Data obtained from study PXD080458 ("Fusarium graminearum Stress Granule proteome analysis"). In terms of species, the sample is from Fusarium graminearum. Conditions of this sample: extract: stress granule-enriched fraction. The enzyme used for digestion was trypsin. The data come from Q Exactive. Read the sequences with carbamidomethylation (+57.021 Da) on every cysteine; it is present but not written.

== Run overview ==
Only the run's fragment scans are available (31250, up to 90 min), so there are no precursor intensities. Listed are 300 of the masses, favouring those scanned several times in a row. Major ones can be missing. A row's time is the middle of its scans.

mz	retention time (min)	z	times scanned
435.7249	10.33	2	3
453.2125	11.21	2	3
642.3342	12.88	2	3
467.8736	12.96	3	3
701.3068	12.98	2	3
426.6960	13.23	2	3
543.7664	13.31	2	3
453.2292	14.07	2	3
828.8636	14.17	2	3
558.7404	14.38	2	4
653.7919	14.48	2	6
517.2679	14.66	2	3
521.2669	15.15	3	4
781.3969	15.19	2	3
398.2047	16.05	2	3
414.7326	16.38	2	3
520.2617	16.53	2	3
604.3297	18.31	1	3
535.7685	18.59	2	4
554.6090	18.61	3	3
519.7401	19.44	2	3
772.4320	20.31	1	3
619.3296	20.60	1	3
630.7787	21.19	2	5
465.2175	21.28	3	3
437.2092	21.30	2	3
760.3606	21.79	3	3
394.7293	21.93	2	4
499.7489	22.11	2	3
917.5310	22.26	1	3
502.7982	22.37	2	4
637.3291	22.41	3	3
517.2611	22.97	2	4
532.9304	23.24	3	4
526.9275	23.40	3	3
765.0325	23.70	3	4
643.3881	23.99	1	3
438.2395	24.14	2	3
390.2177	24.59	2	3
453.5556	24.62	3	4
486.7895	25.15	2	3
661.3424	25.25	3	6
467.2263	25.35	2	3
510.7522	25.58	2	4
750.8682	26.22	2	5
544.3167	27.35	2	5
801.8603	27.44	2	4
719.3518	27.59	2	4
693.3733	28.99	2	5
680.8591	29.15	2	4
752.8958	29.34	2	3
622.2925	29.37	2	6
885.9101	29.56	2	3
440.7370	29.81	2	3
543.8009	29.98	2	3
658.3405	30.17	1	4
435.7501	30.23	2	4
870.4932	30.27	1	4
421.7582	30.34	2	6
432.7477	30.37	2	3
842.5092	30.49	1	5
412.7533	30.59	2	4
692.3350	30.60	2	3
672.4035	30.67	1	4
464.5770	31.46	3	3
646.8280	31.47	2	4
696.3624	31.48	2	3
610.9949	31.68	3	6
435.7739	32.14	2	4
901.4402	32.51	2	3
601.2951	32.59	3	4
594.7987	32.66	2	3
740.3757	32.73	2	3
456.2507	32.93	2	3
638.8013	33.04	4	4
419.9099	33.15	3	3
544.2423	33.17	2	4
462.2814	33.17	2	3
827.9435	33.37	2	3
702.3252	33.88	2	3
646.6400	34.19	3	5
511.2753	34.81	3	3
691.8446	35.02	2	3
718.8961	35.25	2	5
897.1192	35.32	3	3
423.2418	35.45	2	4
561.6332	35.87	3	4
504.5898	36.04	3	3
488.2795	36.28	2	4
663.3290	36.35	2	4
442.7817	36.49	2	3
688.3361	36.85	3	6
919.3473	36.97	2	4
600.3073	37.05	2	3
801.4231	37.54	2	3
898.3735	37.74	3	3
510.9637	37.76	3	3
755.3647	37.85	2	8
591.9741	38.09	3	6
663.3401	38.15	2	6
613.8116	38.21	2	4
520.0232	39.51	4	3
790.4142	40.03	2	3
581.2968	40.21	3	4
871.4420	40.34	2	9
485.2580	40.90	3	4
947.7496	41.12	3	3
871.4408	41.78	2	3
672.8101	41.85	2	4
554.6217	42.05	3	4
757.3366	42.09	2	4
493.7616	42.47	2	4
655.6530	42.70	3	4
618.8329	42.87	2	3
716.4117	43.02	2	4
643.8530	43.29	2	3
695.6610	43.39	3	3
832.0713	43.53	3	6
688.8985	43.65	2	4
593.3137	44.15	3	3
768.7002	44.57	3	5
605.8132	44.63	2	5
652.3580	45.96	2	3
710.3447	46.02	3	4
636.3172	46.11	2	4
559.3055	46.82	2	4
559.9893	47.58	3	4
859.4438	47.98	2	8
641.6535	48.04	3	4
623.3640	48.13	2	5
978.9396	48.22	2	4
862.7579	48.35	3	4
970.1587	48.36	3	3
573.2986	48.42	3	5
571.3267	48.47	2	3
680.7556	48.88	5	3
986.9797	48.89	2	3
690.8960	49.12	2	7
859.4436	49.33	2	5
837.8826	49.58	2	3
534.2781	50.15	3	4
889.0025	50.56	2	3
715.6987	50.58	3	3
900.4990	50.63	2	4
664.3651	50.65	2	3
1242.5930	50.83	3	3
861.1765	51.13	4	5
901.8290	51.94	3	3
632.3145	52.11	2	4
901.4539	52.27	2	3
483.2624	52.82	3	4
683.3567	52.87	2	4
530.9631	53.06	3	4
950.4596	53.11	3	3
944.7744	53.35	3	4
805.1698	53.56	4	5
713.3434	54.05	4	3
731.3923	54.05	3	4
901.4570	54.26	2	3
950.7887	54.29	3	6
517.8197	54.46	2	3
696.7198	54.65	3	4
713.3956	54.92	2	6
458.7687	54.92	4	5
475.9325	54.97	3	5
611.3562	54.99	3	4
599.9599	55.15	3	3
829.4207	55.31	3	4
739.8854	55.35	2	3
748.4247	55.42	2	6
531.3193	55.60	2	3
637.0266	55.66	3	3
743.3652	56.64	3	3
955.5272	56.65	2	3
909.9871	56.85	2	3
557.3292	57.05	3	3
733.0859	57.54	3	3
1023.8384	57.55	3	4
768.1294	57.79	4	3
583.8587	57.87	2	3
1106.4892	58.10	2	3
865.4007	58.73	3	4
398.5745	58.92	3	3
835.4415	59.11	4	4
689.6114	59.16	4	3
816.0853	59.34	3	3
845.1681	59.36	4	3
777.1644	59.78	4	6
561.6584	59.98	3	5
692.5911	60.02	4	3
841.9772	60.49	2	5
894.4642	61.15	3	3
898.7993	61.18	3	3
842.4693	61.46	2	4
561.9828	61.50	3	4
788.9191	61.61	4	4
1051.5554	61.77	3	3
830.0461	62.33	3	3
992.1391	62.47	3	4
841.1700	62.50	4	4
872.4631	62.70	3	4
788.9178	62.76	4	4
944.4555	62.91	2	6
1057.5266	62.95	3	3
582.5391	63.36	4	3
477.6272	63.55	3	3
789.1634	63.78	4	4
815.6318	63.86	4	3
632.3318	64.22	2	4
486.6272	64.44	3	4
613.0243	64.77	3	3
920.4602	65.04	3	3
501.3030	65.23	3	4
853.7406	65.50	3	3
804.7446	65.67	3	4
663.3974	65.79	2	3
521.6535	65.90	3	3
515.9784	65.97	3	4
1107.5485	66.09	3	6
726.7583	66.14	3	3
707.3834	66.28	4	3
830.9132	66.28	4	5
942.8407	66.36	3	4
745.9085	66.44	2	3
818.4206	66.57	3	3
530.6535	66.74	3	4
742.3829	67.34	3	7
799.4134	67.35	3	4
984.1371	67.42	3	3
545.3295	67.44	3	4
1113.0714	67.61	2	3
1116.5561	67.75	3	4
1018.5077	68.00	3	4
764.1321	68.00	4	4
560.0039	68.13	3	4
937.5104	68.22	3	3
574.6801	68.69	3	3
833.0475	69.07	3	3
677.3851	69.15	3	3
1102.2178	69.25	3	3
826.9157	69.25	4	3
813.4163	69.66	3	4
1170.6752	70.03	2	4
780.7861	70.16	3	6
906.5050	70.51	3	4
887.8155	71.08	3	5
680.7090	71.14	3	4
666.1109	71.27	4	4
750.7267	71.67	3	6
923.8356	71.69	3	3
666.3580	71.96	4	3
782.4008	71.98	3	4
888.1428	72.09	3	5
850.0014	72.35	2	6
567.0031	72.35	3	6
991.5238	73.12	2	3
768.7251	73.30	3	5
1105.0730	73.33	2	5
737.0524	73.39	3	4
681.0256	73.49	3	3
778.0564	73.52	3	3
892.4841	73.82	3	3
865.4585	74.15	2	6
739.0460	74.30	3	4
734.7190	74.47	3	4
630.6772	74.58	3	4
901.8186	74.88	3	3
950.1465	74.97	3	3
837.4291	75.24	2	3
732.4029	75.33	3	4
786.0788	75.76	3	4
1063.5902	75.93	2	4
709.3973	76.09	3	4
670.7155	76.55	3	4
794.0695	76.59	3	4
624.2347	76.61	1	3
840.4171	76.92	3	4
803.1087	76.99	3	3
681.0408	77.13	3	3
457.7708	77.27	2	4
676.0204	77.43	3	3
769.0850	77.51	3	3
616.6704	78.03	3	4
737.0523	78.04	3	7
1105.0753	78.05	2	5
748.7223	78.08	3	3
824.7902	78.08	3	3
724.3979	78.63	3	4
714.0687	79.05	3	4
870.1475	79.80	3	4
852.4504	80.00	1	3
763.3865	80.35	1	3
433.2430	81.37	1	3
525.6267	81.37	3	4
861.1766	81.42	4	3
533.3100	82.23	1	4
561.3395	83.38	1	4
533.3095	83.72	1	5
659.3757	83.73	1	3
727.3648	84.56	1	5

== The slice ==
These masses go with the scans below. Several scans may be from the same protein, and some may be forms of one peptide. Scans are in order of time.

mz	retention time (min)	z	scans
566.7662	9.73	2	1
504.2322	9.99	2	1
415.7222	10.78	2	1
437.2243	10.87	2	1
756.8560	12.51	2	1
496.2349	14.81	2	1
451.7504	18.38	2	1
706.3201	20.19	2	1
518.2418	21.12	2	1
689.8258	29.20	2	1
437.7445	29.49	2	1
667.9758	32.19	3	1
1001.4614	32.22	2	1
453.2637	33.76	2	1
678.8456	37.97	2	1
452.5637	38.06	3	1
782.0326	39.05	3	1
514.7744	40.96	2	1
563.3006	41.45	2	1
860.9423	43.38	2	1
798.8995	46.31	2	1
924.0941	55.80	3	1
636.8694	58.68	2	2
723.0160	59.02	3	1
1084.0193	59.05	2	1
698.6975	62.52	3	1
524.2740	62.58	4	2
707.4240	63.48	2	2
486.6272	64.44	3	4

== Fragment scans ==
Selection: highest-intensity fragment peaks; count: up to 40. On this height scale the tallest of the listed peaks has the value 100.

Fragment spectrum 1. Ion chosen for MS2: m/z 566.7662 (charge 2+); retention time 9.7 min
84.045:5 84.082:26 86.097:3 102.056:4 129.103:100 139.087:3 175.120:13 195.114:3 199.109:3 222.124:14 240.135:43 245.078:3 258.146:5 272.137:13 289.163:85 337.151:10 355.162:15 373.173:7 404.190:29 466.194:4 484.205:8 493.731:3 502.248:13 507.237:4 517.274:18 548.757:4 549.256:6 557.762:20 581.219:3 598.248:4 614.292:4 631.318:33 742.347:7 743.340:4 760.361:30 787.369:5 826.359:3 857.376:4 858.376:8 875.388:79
Peptide: EKDENIDNR
Posterior probability: 99%
Source protein: Uncharacterized protein (FUG_LOCUS431841, A0A4E9EFM9, Gibberella zeae)
Peak identities: y1 at 175.120; y2 at 289.163; y3 at 404.190; y4 at 517.274; y5 at 631.318; y6 at 760.361; y7 at 875.388; y8²⁺ at 502.248; b2 at 258.146; b3 at 373.173; y2-NH3 at 272.137; y5-NH3 at 614.292; y6-H2O at 742.347; y6-NH3 at 743.340; y7-H2O at 857.376; y8-NH3²⁺ at 493.731; b2-H2O at 240.135; b3-H2O at 355.162; b4-H2O at 484.205; b5-H2O at 598.248; b7-H2O at 826.359; a1 at 102.056; prec-H2O²⁺ at 557.762; internal-DE at 245.078; E-H2O immonium at 84.045; K-NH3 immonium at 84.082; L/I immonium at 86.097

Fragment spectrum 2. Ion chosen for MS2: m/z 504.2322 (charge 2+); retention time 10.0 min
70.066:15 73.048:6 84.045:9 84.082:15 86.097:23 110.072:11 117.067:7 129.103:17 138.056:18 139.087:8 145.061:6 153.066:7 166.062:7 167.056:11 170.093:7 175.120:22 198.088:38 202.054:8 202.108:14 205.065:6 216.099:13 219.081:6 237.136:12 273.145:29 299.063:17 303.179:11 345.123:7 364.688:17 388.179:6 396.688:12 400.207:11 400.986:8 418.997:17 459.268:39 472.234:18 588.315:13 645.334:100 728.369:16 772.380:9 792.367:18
Peptide: GSAM(ox)GEGVQR
Posterior probability: 99%
Source protein: SH3 domain-containing protein (MDCFG202_LOCUS369265, A0A9N8RHW1, Gibberella zeae)
Peak identities: y1 at 175.120; y2 at 303.179; y4 at 459.268; y5 at 588.315; y6 at 645.334; y7 at 792.367; y7²⁺ at 396.688; b2 at 145.061; b3 at 216.099; y7-CH4SO at 728.369; y7-CH4SO²⁺ at 364.688; y7-NH3²⁺ at 388.179; b3-H2O at 198.088; b4-H2O at 345.123; a2 at 117.067; prec-CH4SO²⁺ at 472.234; internal-M(ox)G at 205.065; internal-AM(ox) at 219.081; E-H2O immonium at 84.045

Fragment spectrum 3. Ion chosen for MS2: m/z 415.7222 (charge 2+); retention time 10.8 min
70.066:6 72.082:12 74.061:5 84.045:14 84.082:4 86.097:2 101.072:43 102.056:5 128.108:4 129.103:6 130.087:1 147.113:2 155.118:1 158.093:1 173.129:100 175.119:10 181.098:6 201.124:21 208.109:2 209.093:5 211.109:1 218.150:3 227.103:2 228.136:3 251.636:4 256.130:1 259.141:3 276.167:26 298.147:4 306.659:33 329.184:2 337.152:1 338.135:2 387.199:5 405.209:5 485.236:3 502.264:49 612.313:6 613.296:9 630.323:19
Peptide: TVQPETR
Posterior probability: 99%
Source protein: Uncharacterized protein (FUG_LOCUS431841, A0A4E9EFM9, Gibberella zeae)
Peak identities: y1 at 175.119; y2 at 276.167; y3 at 405.209; y4 at 502.264; y4²⁺ at 251.636; y5 at 630.323; b2 at 201.124; b3 at 329.184; y1-NH3 at 158.093; y2-NH3 at 259.141; y3-H2O at 387.199; y4-NH3 at 485.236; y5-H2O at 612.313; y5-NH3 at 613.296; y5-H2O²⁺ at 306.659; a1 at 74.061; a2 at 173.129; internal-PE-H2O at 209.093; internal-PE at 227.103; internal-VQ at 228.136; P immonium at 70.066; V immonium at 72.082; E-H2O immonium at 84.045; Q immonium at 101.072; E immonium at 102.056

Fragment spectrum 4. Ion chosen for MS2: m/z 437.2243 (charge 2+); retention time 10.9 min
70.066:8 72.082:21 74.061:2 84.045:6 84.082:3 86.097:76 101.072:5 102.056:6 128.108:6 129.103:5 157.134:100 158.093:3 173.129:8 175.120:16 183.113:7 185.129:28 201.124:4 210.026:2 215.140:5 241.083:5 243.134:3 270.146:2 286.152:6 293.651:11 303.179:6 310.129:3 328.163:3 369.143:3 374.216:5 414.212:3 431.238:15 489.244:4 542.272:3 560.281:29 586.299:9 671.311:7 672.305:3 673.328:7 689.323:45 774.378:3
Peptide: ALEEQQR
Posterior probability: 99%
Source protein: Uncharacterized protein (FUG_LOCUS431841, A0A4E9EFM9, Gibberella zeae)
Peak identities: y1 at 175.120; y2 at 303.179; y3 at 431.238; y4 at 560.281; y5 at 689.323; b2 at 185.129; y1-NH3 at 158.093; y2-NH3 at 286.152; y3-NH3 at 414.212; y4-H2O at 542.272; y5-H2O at 671.311; a2 at 157.134; internal-LE-CO at 215.140; internal-LE at 243.134; E-H2O immonium at 84.045; L/I immonium at 86.097; Q immonium at 101.072; E immonium at 102.056

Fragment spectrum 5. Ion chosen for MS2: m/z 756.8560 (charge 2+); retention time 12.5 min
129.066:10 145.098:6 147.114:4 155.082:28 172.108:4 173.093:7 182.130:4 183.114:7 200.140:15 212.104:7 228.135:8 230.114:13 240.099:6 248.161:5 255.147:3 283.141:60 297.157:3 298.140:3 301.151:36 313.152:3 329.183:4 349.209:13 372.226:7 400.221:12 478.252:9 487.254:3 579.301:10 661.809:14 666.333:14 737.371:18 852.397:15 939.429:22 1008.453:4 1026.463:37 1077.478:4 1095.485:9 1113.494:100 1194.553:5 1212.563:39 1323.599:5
Peptide: none found

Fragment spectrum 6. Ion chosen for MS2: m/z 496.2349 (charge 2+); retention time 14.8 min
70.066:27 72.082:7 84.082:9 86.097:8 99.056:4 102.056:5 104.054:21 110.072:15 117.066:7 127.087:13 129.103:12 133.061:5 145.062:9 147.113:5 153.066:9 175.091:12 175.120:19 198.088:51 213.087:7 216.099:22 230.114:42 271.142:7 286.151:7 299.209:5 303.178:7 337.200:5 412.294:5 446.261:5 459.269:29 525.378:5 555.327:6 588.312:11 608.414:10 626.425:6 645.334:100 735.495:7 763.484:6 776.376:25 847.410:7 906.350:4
Compared with scan 2, this peptide measures about 15.99 Da lighter. Shared peaks include that scan's b2, b3, y1, y2, y4, y5 and y6. Moved by the same mass: scan 2's y7 to 776.376.
Peptide: GSAMGEGVQR
Posterior probability: 99%
Source protein: SH3 domain-containing protein (MDCFG202_LOCUS369265, A0A9N8RHW1, Gibberella zeae)
Peak identities: y1 at 175.120; y2 at 303.178; y4 at 459.269; y5 at 588.312; y6 at 645.334; y7 at 776.376; y8 at 847.410; b2 at 145.062; b3 at 216.099; y2-NH3 at 286.151; b3-H2O at 198.088; a2 at 117.066; V immonium at 72.082; E immonium at 102.056; M immonium at 104.054

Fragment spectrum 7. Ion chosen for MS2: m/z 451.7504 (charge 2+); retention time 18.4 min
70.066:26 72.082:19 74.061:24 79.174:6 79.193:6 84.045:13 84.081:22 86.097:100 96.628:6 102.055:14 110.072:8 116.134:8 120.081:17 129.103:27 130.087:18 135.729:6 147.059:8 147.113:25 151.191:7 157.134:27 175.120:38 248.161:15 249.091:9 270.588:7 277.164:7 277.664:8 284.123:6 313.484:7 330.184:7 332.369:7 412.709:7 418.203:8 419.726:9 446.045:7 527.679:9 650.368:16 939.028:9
Peptide: no reliable match

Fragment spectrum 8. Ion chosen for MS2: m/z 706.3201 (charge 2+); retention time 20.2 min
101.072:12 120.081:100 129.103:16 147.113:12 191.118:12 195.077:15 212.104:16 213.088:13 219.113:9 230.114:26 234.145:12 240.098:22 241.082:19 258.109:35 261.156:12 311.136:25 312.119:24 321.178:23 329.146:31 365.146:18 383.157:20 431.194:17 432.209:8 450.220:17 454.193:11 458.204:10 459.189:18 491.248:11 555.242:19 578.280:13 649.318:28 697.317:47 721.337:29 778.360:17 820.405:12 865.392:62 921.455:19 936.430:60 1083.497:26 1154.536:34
Peptide: QEAFASEAQESSK
Posterior probability: 99%
Source protein: Uncharacterized protein (FUG_LOCUS431841, A0A4E9EFM9, Gibberella zeae)
Peak identities: y1 at 147.113; y2 at 234.145; y3 at 321.178; y4 at 450.220; y5 at 578.280; y6 at 649.318; y7 at 778.360; y8 at 865.392; y9 at 936.430; y10 at 1083.497; y11 at 1154.536; b2 at 258.109; b3 at 329.146; y1-H2O at 129.103; y4-H2O at 432.209; b2-H2O at 240.098; b2-NH3 at 241.082; b3-H2O at 311.136; b3-NH3 at 312.119; b4-H2O at 458.204; b4-NH3 at 459.189; a1 at 101.072; a2 at 230.114; prec-H2O²⁺ at 697.317; internal-AF-CO at 191.118; internal-AF at 219.113; F immonium at 120.081

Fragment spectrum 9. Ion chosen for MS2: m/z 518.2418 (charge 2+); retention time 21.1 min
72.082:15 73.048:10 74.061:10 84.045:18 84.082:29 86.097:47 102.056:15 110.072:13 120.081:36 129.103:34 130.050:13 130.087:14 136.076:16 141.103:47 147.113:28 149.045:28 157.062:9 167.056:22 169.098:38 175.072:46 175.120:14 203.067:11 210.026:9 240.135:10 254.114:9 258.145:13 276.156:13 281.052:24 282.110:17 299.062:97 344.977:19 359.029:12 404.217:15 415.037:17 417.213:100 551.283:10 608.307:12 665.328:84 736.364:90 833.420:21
Peptide: DSPAGGFGAEK
Posterior probability: 99%
Source protein: SH3 domain-containing protein (MDCFG202_LOCUS369265, A0A9N8RHW1, Gibberella zeae)
Peak identities: y1 at 147.113; y2 at 276.156; y4 at 404.217; y5 at 551.283; y6 at 608.307; y7 at 665.328; y8 at 736.364; y9 at 833.420; y9²⁺ at 417.213; b2 at 203.067; y1-H2O at 129.103; y1-NH3 at 130.087; y2-H2O at 258.145; b3-H2O at 282.110; a2 at 175.072; internal-PA-CO at 141.103; internal-PA at 169.098; E-H2O immonium at 84.045; K-NH3 immonium at 84.082; E immonium at 102.056; F immonium at 120.081

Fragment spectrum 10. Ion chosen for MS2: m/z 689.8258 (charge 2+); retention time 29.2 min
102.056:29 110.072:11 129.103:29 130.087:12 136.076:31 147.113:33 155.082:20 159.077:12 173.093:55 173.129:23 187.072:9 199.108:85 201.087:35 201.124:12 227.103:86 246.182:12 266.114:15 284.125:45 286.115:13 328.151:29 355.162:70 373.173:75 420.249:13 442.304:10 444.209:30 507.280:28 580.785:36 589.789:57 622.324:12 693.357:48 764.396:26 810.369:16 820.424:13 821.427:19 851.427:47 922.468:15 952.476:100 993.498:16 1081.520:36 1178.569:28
Peptide: AEPETSAWSSSVK
Posterior probability: 99%
Source protein: Uncharacterized protein (FUG_LOCUS431841, A0A4E9EFM9, Gibberella zeae)
Peak identities: y1 at 147.113; y2 at 246.182; y4 at 420.249; y5 at 507.280; y6 at 693.357; y7 at 764.396; y8 at 851.427; y9 at 952.476; y10 at 1081.520; y11 at 1178.569; y11²⁺ at 589.789; b2 at 201.087; y1-H2O at 129.103; y1-NH3 at 130.087; y11-H2O²⁺ at 580.785; a2 at 173.093; internal-SA at 159.077; internal-EP-CO at 199.108; internal-EP at 227.103; internal-PET at 328.151; E immonium at 102.056

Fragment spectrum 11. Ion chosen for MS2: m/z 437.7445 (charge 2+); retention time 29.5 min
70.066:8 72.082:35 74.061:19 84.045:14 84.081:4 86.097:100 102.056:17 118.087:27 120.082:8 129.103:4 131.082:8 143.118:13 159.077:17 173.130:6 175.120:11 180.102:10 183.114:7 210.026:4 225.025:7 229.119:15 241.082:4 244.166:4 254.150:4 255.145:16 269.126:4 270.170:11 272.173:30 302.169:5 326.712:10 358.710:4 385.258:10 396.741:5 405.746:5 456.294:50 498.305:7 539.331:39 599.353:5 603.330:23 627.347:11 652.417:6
Peptide: TGLM(ox)ALPR
Posterior probability: 99%
Source protein: ACT domain-containing protein (FUG_LOCUS356271, A0A2H3FG69, Gibberella zeae)
Peak identities: y1 at 175.120; y2 at 272.173; y3 at 385.258; y4 at 456.294; y5 at 603.330; y5²⁺ at 302.169; y6²⁺ at 358.710; b2 at 159.077; y2-NH3 at 255.145; y5-CH4SO at 539.331; y5-CH4SO²⁺ at 270.170; y6-CH4SO at 652.417; y6-CH4SO²⁺ at 326.712; b3-H2O at 254.150; a1 at 74.061; a2 at 131.082; a3 at 244.166; prec-CH4SO²⁺ at 405.746; P immonium at 70.066; L/I immonium at 86.097

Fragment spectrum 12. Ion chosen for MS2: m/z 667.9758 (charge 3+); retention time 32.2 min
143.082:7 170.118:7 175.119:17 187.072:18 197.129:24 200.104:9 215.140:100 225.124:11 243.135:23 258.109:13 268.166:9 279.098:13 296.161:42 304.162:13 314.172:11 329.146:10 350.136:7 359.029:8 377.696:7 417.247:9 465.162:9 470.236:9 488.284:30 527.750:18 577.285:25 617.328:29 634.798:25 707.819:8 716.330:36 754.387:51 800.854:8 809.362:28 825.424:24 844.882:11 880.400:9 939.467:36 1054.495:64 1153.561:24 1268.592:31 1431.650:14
Peptide: EIAAGEYDVDNAHEAIER
Posterior probability: 99%
Source protein: ACT domain-containing protein (FUG_LOCUS356271, A0A2H3FG69, Gibberella zeae)
Peak identities: y1 at 175.119; y2 at 304.162; y3 at 417.247; y4 at 488.284; y5 at 617.328; y6 at 754.387; y6²⁺ at 377.696; y7 at 825.424; y8 at 939.467; y8²⁺ at 470.236; y9 at 1054.495; y9²⁺ at 527.750; y10 at 1153.561; y10²⁺ at 577.285; y11 at 1268.592; y11²⁺ at 634.798; y12 at 1431.650; y12²⁺ at 716.330; y14²⁺ at 809.362; y15²⁺ at 844.882; y16²⁺ at 880.400; b2 at 243.135; b3 at 314.172; y12-NH3²⁺ at 707.819; y14-NH3²⁺ at 800.854; b2-H2O at 225.124; b3-H2O at 296.161; a2 at 215.140; internal-AA at 143.082; internal-GE at 187.072; internal-AAG at 200.104; internal-AGE at 258.109; internal-YD at 279.098; internal-VDN at 329.146; internal-GEY at 350.136; internal-GEYD at 465.162

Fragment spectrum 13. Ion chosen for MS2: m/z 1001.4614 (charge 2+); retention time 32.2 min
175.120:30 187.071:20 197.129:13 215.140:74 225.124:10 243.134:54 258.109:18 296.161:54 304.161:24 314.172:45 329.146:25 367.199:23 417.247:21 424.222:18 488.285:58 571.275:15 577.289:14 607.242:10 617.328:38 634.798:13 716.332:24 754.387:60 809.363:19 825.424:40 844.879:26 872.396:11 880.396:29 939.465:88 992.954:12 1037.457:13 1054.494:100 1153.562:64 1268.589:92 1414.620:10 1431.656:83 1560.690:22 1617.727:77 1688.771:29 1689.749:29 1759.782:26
Same neutral mass as scan 12, at another charge and at about the same time. Recurring here: scan 12's y10²⁺, y11, y11²⁺, y12, y12²⁺, y14²⁺, y15²⁺ and y16²⁺.
Peptide: EIAAGEYDVDNAHEAIER
Posterior probability: 99%
Source protein: ACT domain-containing protein (FUG_LOCUS356271, A0A2H3FG69, Gibberella zeae)
Peak identities: y1 at 175.120; y2 at 304.161; y3 at 417.247; y4 at 488.285; y5 at 617.328; y6 at 754.387; y7 at 825.424; y8 at 939.465; y9 at 1054.494; y10 at 1153.562; y10²⁺ at 577.289; y11 at 1268.589; y11²⁺ at 634.798; y12 at 1431.656; y12²⁺ at 716.332; y13 at 1560.690; y14 at 1617.727; y14²⁺ at 809.363; y15 at 1688.771; y15²⁺ at 844.879; y16 at 1759.782; y16²⁺ at 880.396; b2 at 243.134; b3 at 314.172; b6 at 571.275; y9-NH3 at 1037.457; y12-NH3 at 1414.620; b2-H2O at 225.124; b3-H2O at 296.161; b4-H2O at 367.199; b5-H2O at 424.222; a2 at 215.140; prec-NH3²⁺ at 992.954; internal-GE at 187.071; internal-AGE at 258.109; internal-VDN at 329.146

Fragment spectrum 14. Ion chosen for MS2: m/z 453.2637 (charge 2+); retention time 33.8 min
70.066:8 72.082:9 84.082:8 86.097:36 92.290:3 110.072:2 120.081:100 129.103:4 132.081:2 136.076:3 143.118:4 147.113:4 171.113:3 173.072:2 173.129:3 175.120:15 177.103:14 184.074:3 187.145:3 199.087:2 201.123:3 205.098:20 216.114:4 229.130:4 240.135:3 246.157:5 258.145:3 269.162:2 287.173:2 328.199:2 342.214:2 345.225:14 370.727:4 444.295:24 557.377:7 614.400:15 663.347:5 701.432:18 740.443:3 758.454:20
Peptide: FGSGLVVAR
Posterior probability: 99%
Source protein: SH3 domain-containing protein (MDCFG202_LOCUS369265, A0A9N8RHW1, Gibberella zeae)
Peak identities: y1 at 175.120; y2 at 246.157; y3 at 345.225; y4 at 444.295; y5 at 557.377; y6 at 614.400; y7 at 701.432; y8 at 758.454; b2 at 205.098; y2-NH3 at 229.130; y3-NH3 at 328.199; y7-H2O²⁺ at 342.214; y8-H2O at 740.443; y8-H2O²⁺ at 370.727; a2 at 177.103; internal-GL-CO at 143.118; internal-GL at 171.113; internal-SGL-H2O at 240.135; internal-SGL at 258.145; V immonium at 72.082; L/I immonium at 86.097; F immonium at 120.081

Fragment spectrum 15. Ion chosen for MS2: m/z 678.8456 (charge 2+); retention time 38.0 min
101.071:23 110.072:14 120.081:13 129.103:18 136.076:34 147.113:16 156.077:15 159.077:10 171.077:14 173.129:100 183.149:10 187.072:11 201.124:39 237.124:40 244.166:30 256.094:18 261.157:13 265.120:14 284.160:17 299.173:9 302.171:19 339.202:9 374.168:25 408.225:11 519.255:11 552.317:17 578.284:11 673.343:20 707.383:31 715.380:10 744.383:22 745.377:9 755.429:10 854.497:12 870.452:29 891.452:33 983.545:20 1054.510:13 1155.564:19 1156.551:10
Peptide: SITYFAHQFGGK via the M+1 peak
Posterior probability: 99%
Source protein: ACT domain-containing protein (FUG_LOCUS356271, A0A2H3FG69, Gibberella zeae)
Peak identities: y1 at 147.113; y3 at 261.157; y4 at 408.225; y6 at 673.343; y7 at 744.383; y8 at 891.452; y9 at 1054.510; y10 at 1155.564; y10²⁺ at 578.284; b2 at 201.124; b3 at 302.171; y1-H2O at 129.103; y5-NH3 at 519.255; b3-H2O at 284.160; a2 at 173.129; internal-TY-CO at 237.124; internal-TY at 265.120; Q immonium at 101.071; H immonium at 110.072; F immonium at 120.081; Y immonium at 136.076

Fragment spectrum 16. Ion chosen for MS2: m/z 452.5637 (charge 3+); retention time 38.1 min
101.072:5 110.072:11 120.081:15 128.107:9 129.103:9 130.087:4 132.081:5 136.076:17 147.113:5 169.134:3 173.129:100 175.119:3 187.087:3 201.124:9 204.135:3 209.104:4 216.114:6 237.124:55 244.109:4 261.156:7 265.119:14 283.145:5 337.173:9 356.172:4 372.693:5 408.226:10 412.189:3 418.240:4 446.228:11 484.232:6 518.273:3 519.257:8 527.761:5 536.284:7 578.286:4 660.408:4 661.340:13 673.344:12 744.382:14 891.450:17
Peptide: SITYFAHQFGGK
Posterior probability: 99%
Source protein: ACT domain-containing protein (FUG_LOCUS356271, A0A2H3FG69, Gibberella zeae)
Peak identities: y1 at 147.113; y2 at 204.135; y3 at 261.156; y4 at 408.226; y5 at 536.284; y6 at 673.344; y6²⁺ at 337.173; y7 at 744.382; y7²⁺ at 372.693; y8 at 891.450; y8²⁺ at 446.228; y9²⁺ at 527.761; y10²⁺ at 578.286; b2 at 201.124; y1-H2O at 129.103; y1-NH3 at 130.087; y5-NH3 at 519.257; a2 at 173.129; internal-AH at 209.104; internal-TY-CO at 237.124; internal-TY at 265.119; internal-FAH at 356.172; internal-TYF at 412.189; internal-FAHQ at 484.232; Q immonium at 101.072; H immonium at 110.072; F immonium at 120.081; Y immonium at 136.076

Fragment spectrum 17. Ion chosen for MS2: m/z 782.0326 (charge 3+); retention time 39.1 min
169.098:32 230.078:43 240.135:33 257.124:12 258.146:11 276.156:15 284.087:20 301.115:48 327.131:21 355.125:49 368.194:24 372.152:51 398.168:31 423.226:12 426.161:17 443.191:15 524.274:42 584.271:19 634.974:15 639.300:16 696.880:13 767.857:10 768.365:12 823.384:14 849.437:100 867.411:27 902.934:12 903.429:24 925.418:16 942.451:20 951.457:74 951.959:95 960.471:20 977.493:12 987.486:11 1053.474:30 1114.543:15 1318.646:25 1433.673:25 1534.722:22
Peptide: AANDAPAAQTN(deam)GFHQPLDTFEK
Posterior probability: 99%
Source protein: Uncharacterized protein (FUG_LOCUS431841, A0A4E9EFM9, Gibberella zeae)
Peak identities: y2 at 276.156; y3 at 423.226; y4 at 524.274; y5 at 639.300; y7 at 849.437; y8 at 977.493; y11 at 1318.646; y12 at 1433.673; y13 at 1534.722; y13²⁺ at 767.857; y15²⁺ at 867.411; y16²⁺ at 902.934; y17²⁺ at 951.457; b3 at 257.124; b4 at 372.152; b5 at 443.191; y2-H2O at 258.146; y8-NH3 at 960.471; y14-NH3²⁺ at 823.384; y17-H2O²⁺ at 942.451; b4-NH3 at 355.125; b5-NH3 at 426.161; internal-AP at 169.098; internal-ND at 230.078; internal-APA at 240.135; internal-AND at 301.115; internal-PAAQ at 368.194; internal-NDAP at 398.168; internal-PAAQTN(deam) at 584.271; y13²⁺ iso1 at 768.365; y16²⁺ iso1 at 903.429; y17²⁺ iso1 at 951.959

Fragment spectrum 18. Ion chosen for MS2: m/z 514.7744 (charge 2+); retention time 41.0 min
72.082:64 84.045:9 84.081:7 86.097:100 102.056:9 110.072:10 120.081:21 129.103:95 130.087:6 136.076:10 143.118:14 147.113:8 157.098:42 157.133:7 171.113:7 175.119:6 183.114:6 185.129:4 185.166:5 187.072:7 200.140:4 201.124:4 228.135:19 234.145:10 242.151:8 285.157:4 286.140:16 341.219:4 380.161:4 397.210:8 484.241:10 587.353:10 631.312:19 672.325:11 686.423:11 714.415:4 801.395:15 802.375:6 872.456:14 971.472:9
Peptide: GVAGIFSYSK
Posterior probability: 99%
Source protein: SH3 domain-containing protein (MDCFG202_LOCUS369265, A0A9N8RHW1, Gibberella zeae)
Peak identities: y1 at 147.113; y2 at 234.145; y3 at 397.210; y4 at 484.241; y5 at 631.312; y8 at 872.456; b2 at 157.098; b3 at 228.135; b4 at 285.157; y1-NH3 at 130.087; a2 at 129.103; a3 at 200.140; internal-VA-CO at 143.118; internal-VA at 171.113; internal-AGI at 242.151; internal-VAGI at 341.219; V immonium at 72.082; K-NH3 immonium at 84.081; L/I immonium at 86.097; F immonium at 120.081; Y immonium at 136.076

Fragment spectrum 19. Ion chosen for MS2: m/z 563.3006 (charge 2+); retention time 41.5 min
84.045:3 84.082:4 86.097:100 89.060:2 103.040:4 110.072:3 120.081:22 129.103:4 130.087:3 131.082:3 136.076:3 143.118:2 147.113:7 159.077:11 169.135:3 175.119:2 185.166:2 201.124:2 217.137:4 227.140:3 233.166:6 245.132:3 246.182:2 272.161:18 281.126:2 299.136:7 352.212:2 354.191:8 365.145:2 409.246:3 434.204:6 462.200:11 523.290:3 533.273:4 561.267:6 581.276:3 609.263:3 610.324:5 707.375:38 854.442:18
Peptide: TGIFPSNYVK
Posterior probability: 99%
Source protein: SH3 domain-containing protein (MDCFG202_LOCUS369265, A0A9N8RHW1, Gibberella zeae)
Peak identities: y1 at 147.113; y2 at 246.182; y3 at 409.246; y4 at 523.290; y5 at 610.324; y6 at 707.375; y6²⁺ at 354.191; y7 at 854.442; b2 at 159.077; b3 at 272.161; y1-H2O at 129.103; y1-NH3 at 130.087; a2 at 131.082; internal-FP-CO at 217.137; internal-FP at 245.132; internal-PSN-H2O at 281.126; internal-PSN at 299.136; internal-SNY at 365.145; internal-PSNY at 462.200; internal-PSNYV at 561.267; K-NH3 immonium at 84.082; L/I immonium at 86.097; F immonium at 120.081; Y immonium at 136.076

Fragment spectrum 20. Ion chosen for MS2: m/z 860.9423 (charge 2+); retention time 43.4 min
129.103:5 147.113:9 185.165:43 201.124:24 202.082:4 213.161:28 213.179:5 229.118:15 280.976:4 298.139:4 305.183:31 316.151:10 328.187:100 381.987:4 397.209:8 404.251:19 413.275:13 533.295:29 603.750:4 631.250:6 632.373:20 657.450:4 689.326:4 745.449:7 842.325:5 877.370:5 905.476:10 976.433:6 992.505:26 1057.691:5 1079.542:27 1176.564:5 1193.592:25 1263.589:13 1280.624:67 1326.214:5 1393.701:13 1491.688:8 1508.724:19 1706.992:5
Peptide: VLDISNSSCIVEVSAK
Posterior probability: 99%
Source protein: ACT domain-containing protein (FUG_LOCUS356271, A0A2H3FG69, Gibberella zeae)
Peak identities: y1 at 147.113; y3 at 305.183; y4 at 404.251; y5 at 533.295; y7 at 745.449; y8 at 905.476; y9 at 992.505; y10 at 1079.542; y11 at 1193.592; y12 at 1280.624; y13 at 1393.701; y14 at 1508.724; b2 at 213.161; b3 at 328.187; b9 at 976.433; y1-H2O at 129.103; y2-NH3 at 201.124; y11-NH3 at 1176.564; y12-NH3 at 1263.589; y14-NH3 at 1491.688; a2 at 185.165; internal-SN at 202.082; internal-LD at 229.118; internal-DIS-H2O at 298.139; internal-DIS at 316.151

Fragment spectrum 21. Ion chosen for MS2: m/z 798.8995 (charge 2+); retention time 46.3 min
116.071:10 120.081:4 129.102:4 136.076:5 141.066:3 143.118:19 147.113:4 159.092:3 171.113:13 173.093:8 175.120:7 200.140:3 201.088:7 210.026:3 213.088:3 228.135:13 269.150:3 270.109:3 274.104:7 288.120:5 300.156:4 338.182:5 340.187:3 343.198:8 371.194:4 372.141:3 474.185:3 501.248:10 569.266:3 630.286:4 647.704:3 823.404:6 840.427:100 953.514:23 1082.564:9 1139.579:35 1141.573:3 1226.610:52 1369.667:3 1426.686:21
Peptide: not identified

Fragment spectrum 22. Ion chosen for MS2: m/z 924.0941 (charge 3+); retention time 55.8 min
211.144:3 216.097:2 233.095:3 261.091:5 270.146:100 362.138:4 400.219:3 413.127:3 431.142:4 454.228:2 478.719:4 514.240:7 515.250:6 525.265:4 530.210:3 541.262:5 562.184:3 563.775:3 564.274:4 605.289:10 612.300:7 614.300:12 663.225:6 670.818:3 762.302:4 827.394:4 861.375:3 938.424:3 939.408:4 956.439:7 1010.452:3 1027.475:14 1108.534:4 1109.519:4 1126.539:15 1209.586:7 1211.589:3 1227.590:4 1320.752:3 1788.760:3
Peptide: SPLNEASQEAVTMEADDVVDASQLPPG
Posterior probability: 90%
Source protein: ACT domain-containing protein (FUG_LOCUS356271, A0A2H3FG69, Gibberella zeae)
Peak identities: y3 at 270.146; b5 at 541.262; b6 at 612.300; b8 at 827.394; b9 at 956.439; b10 at 1027.475; b11 at 1126.539; b12 at 1227.590; b17 at 1788.760; b9-H2O at 938.424; b9-NH3 at 939.408; b10-NH3 at 1010.452; b11-H2O at 1108.534; b11-NH3 at 1109.519; b12-H2O at 1209.586; internal-PL at 211.144; internal-SQ at 216.097; internal-TM at 233.095; internal-ME at 261.091; internal-TME at 362.138; internal-ASQL at 400.219; internal-EADD at 431.142; internal-PLNE at 454.228; internal-PLNEA at 525.265

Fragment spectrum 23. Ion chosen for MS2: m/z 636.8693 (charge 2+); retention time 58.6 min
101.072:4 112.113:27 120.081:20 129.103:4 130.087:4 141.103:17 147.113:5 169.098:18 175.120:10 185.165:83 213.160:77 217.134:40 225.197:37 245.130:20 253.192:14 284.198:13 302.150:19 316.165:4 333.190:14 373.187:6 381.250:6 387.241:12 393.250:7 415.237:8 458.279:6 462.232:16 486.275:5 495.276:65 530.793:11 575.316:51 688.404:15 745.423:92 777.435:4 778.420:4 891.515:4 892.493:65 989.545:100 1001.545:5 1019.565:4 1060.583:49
Peptide: LVAPFGILESAR
Posterior probability: 99%
Source protein: ACT domain-containing protein (FUG_LOCUS356271, A0A2H3FG69, Gibberella zeae)
Peak identities: y1 at 175.120; y3 at 333.190; y4 at 462.232; y5 at 575.316; y6 at 688.404; y7 at 745.423; y8 at 892.493; y9 at 989.545; y9²⁺ at 495.276; y10 at 1060.583; y10²⁺ at 530.793; b2 at 213.160; b3 at 284.198; b4 at 381.250; y3-NH3 at 316.165; y9-H2O²⁺ at 486.275; a2 at 185.165; internal-AP-CO at 141.103; internal-AP at 169.098; internal-PF-CO at 217.134; internal-PF at 245.130; internal-PFG at 302.150; internal-APFG at 373.187; internal-VAPF at 415.237; F immonium at 120.081

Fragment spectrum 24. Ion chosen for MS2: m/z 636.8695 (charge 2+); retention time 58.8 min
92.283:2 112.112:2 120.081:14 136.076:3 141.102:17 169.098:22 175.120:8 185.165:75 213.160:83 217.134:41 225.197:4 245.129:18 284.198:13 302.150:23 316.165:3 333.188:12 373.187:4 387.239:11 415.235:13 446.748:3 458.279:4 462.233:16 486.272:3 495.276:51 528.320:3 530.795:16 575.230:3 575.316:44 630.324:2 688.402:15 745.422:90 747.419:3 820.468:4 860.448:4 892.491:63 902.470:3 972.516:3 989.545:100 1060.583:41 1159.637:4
The same precursor as scan 23 and at about the same time. Shared peaks include scan 23's y5, y6, y7, y8, y9, y9²⁺, y10 and y10²⁺.
Peptide: LVAPFGILESAR
Posterior probability: 99%
Source protein: ACT domain-containing protein (FUG_LOCUS356271, A0A2H3FG69, Gibberella zeae)
Peak identities: y1 at 175.120; y3 at 333.188; y4 at 462.233; y5 at 575.316; y6 at 688.402; y7 at 745.422; y8 at 892.491; y8²⁺ at 446.748; y9 at 989.545; y9²⁺ at 495.276; y10 at 1060.583; y10²⁺ at 530.795; b2 at 213.160; b3 at 284.198; b5 at 528.320; y3-NH3 at 316.165; y9-NH3 at 972.516; y9-H2O²⁺ at 486.272; a2 at 185.165; internal-AP-CO at 141.102; internal-AP at 169.098; internal-PF-CO at 217.134; internal-PF at 245.129; internal-PFG at 302.150; internal-APFG at 373.187; internal-VAPF at 415.235; F immonium at 120.081

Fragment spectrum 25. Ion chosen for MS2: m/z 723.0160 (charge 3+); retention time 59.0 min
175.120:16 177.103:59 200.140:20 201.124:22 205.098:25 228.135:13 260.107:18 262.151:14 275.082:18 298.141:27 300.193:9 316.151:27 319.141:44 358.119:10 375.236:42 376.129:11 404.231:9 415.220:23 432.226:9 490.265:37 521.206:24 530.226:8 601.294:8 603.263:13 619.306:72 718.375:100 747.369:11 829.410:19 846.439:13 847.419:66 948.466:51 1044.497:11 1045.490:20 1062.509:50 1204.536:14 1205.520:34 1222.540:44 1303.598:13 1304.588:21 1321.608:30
Peptide: GFNIDSLVVCNTEVEDLSR
Posterior probability: 99%
Source protein: ACT domain-containing protein (FUG_LOCUS356271, A0A2H3FG69, Gibberella zeae)
Peak identities: y1 at 175.120; y2 at 262.151; y3 at 375.236; y4 at 490.265; y5 at 619.306; y6 at 718.375; y7 at 847.419; y8 at 948.466; y9 at 1062.509; y10 at 1222.540; y11 at 1321.608; b2 at 205.098; b3 at 319.141; b4 at 432.226; b7 at 747.369; b8 at 846.439; y5-H2O at 601.294; y9-H2O at 1044.497; y9-NH3 at 1045.490; y10-H2O at 1204.536; y10-NH3 at 1205.520; y10-NH3²⁺ at 603.263; y11-NH3 at 1304.588; b5-NH3 at 530.226; b8-NH3 at 829.410; b12-NH3 at 1303.598; a2 at 177.103; a4 at 404.231; internal-NI-CO at 200.140; internal-SL at 201.124; internal-NI at 228.135; internal-VC at 260.107; internal-CN at 275.082; internal-IDS-H2O at 298.141; internal-SLV at 300.193; internal-IDS at 316.151; internal-CNT-H2O at 358.119; internal-CNT at 376.129; internal-DSLV at 415.220

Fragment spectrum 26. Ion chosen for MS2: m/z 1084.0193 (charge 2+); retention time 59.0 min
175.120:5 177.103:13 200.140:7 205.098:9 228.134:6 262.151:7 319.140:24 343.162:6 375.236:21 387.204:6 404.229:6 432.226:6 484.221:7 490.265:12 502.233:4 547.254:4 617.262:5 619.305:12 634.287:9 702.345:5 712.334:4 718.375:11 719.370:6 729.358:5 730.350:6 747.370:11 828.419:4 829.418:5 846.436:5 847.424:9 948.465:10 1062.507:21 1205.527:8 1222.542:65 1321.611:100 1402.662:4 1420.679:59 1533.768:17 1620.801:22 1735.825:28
Same neutral mass as scan 25, at another charge and at about the same time. The peaks in common include scan 25's y4, y5, y6, y7, y8, y9, y10 and y11.
Peptide: GFNIDSLVVCNTEVEDLSR
Posterior probability: 99%
Source protein: ACT domain-containing protein (FUG_LOCUS356271, A0A2H3FG69, Gibberella zeae)
Peak identities: y1 at 175.120; y2 at 262.151; y3 at 375.236; y4 at 490.265; y5 at 619.305; y6 at 718.375; y7 at 847.424; y8 at 948.465; y9 at 1062.507; y10 at 1222.542; y11 at 1321.611; y12 at 1420.679; y13 at 1533.768; y14 at 1620.801; y15 at 1735.825; b2 at 205.098; b3 at 319.140; b4 at 432.226; b5 at 547.254; b6 at 634.287; b7 at 747.370; b8 at 846.436; y10-NH3 at 1205.527; y12-H2O at 1402.662; b6-NH3 at 617.262; b7-H2O at 729.358; b7-NH3 at 730.350; b8-H2O at 828.419; b8-NH3 at 829.418; a2 at 177.103; a4 at 404.229; a7 at 719.370; internal-NI-CO at 200.140; internal-NI at 228.134; internal-NID at 343.162

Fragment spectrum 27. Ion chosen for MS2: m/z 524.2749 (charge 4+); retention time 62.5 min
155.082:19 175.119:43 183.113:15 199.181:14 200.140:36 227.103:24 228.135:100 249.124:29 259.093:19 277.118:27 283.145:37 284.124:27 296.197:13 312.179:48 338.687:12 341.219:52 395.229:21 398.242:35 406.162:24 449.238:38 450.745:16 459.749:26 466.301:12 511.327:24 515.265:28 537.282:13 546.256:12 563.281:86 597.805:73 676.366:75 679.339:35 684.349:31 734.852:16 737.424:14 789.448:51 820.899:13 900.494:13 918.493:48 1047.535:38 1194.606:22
Peptide: INILGPEYFEELLNHHR
Posterior probability: 99%
Source protein: ACT domain-containing protein (FUG_LOCUS356271, A0A2H3FG69, Gibberella zeae)
Peak identities: y1 at 175.119; y2 at 312.179; y3 at 449.238; y4 at 563.281; y5 at 676.366; y5²⁺ at 338.687; y6 at 789.448; y6²⁺ at 395.229; y7 at 918.493; y7²⁺ at 459.749; y9 at 1194.606; y9²⁺ at 597.805; y10²⁺ at 679.339; y13²⁺ at 820.899; b2 at 228.135; b3 at 341.219; b5 at 511.327; b7 at 737.424; b8 at 900.494; y4-NH3 at 546.256; y7-H2O²⁺ at 450.745; y8-H2O²⁺ at 515.265; y11-H2O²⁺ at 734.852; a2 at 200.140; internal-GP at 155.082; internal-PE at 227.103; internal-FE-CO at 249.124; internal-EE at 259.093; internal-FE at 277.118; internal-GPE at 284.124; internal-NILG at 398.242; internal-FEE at 406.162

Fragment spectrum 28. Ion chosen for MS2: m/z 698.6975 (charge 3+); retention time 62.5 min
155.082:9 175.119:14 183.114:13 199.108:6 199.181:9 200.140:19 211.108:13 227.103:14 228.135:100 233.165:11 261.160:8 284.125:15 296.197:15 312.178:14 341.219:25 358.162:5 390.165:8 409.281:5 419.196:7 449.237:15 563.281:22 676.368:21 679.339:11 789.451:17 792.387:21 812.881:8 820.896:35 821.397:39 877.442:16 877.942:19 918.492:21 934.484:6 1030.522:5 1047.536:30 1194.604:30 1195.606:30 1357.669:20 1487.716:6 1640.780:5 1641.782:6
Same neutral mass as scan 27, at another charge and at about the same time. Recurring here: that scan's y3, y4, y5, y6, y7, y9, y10²⁺ and y13²⁺.
Peptide: INILGPEYFEELLNHHR
Posterior probability: 99%
Source protein: ACT domain-containing protein (FUG_LOCUS356271, A0A2H3FG69, Gibberella zeae)
Peak identities: y1 at 175.119; y2 at 312.178; y3 at 449.237; y4 at 563.281; y5 at 676.368; y6 at 789.451; y7 at 918.492; y9 at 1194.604; y10 at 1357.669; y10²⁺ at 679.339; y12²⁺ at 792.387; y13 at 1640.780; y13²⁺ at 820.896; y14²⁺ at 877.442; b2 at 228.135; b3 at 341.219; b2-NH3 at 211.108; b9-NH3 at 1030.522; a2 at 200.140; internal-GP at 155.082; internal-PE-CO at 199.108; internal-PE at 227.103; internal-GPE at 284.125; internal-PEY at 390.165; y13²⁺ iso1 at 821.397; y14²⁺ iso1 at 877.942; y9 iso1 at 1195.606; y13 iso1 at 1641.782

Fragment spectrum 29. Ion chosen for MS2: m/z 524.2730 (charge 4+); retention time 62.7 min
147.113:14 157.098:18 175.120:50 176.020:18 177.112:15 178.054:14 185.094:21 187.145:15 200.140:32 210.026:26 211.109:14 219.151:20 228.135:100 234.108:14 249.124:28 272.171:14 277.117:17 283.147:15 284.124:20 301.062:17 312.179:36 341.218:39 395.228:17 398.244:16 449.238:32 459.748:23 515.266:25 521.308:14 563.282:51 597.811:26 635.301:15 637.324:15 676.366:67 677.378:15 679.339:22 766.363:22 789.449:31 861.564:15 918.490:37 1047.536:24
Same precursor as scan 27 and at about the same time. Shared peaks include scan 27's y4, y5, y6, y6²⁺, y7, y7²⁺, y9²⁺ and y10²⁺.
Peptide: INILGPEYFEELLNHHR
Posterior probability: 99%
Source protein: ACT domain-containing protein (FUG_LOCUS356271, A0A2H3FG69, Gibberella zeae)
Peak identities: y1 at 175.120; y2 at 312.179; y3 at 449.238; y4 at 563.282; y5 at 676.366; y6 at 789.449; y6²⁺ at 395.228; y7 at 918.490; y7²⁺ at 459.748; y9²⁺ at 597.811; y10²⁺ at 679.339; b2 at 228.135; b3 at 341.218; y8-H2O²⁺ at 515.266; b2-NH3 at 211.109; a2 at 200.140; internal-FE-CO at 249.124; internal-FE at 277.117; internal-GPE at 284.124; internal-NILG at 398.244

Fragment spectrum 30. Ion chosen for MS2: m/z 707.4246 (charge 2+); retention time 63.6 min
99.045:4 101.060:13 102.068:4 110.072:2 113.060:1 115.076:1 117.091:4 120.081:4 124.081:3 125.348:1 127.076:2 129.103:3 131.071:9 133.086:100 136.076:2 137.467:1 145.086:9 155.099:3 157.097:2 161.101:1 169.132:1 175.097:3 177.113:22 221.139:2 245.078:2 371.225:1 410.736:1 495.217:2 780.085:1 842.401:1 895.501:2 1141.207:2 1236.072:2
Peptide: no reliable match

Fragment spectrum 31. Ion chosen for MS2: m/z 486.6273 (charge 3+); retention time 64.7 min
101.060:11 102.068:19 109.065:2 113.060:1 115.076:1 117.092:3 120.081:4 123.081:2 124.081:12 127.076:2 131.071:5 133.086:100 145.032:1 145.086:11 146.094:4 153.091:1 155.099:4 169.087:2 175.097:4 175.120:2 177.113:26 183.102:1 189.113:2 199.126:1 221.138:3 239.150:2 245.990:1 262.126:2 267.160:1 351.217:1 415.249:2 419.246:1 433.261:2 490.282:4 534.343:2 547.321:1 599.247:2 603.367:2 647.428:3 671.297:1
Peptide: unassigned

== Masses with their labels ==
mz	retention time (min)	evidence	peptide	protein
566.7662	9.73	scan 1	EKDENIDNR	Uncharacterized protein (A0A4E9EFM9)
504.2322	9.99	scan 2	GSAM(ox)GEGVQR	SH3 domain-containing protein (A0A9N8RHW1)
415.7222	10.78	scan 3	TVQPETR	Uncharacterized protein (A0A4E9EFM9)
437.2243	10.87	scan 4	ALEEQQR	Uncharacterized protein (A0A4E9EFM9)
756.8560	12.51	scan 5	unknown	-
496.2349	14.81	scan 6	GSAMGEGVQR	SH3 domain-containing protein (A0A9N8RHW1)
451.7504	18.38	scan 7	unknown	-
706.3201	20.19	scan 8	QEAFASEAQESSK	Uncharacterized protein (A0A4E9EFM9)
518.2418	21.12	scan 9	DSPAGGFGAEK	SH3 domain-containing protein (A0A9N8RHW1)
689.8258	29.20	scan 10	AEPETSAWSSSVK	Uncharacterized protein (A0A4E9EFM9)
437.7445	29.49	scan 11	TGLM(ox)ALPR	ACT domain-containing protein (A0A2H3FG69)
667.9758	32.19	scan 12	EIAAGEYDVDNAHEAIER	ACT domain-containing protein (A0A2H3FG69)
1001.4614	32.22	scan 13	EIAAGEYDVDNAHEAIER	ACT domain-containing protein (A0A2H3FG69)
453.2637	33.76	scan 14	FGSGLVVAR	SH3 domain-containing protein (A0A9N8RHW1)
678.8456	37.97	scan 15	SITYFAHQFGGK via the M+1 peak	ACT domain-containing protein (A0A2H3FG69)
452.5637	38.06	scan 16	SITYFAHQFGGK	ACT domain-containing protein (A0A2H3FG69)
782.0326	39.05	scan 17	AANDAPAAQTN(deam)GFHQPLDTFEK	Uncharacterized protein (A0A4E9EFM9)
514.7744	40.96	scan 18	GVAGIFSYSK	SH3 domain-containing protein (A0A9N8RHW1)
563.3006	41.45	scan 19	TGIFPSNYVK	SH3 domain-containing protein (A0A9N8RHW1)
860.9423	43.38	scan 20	VLDISNSSCIVEVSAK	ACT domain-containing protein (A0A2H3FG69)
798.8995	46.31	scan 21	unknown	-
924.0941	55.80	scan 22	SPLNEASQEAVTMEADDVVDASQLPPG	ACT domain-containing protein (A0A2H3FG69)
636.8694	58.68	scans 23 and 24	LVAPFGILESAR	ACT domain-containing protein (A0A2H3FG69)
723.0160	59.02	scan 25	GFNIDSLVVCNTEVEDLSR	ACT domain-containing protein (A0A2H3FG69)
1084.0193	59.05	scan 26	GFNIDSLVVCNTEVEDLSR	ACT domain-containing protein (A0A2H3FG69)
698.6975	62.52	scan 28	INILGPEYFEELLNHHR	ACT domain-containing protein (A0A2H3FG69)
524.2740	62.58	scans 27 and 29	INILGPEYFEELLNHHR	ACT domain-containing protein (A0A2H3FG69)
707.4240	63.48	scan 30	unknown	-
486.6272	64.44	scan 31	likely a PEG-type polymer or detergent, one of a series with steps of C2H4O	-

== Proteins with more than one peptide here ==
- Scans 1, 3, 4, 8, 10 and 17: 6 peptides of Uncharacterized protein (FUG_LOCUS431841, A0A4E9EFM9, Gibberella zeae). These scans cover residues 43-49, 59-71, 75-96, 241-247 and 281-302 of its 567 residues.
- Scans 2, 6, 9, 14, 18 and 19: 5 peptides of SH3 domain-containing protein (MDCFG202_LOCUS369265, A0A9N8RHW1, Gibberella zeae). These scans cover residues 65-73, 149-158, 248-257, 310-320 and 389-398 of its 401 residues.
- Scans 11, 12, 13, 15, 16, 20, 22, 23, 24, 25, 26, 27, 28 and 29: 8 peptides of ACT domain-containing protein (FUG_LOCUS356271, A0A2H3FG69, Gibberella zeae). These scans cover residues 102-120, 166-200, 229-256 and 266-312 of its 312 residues.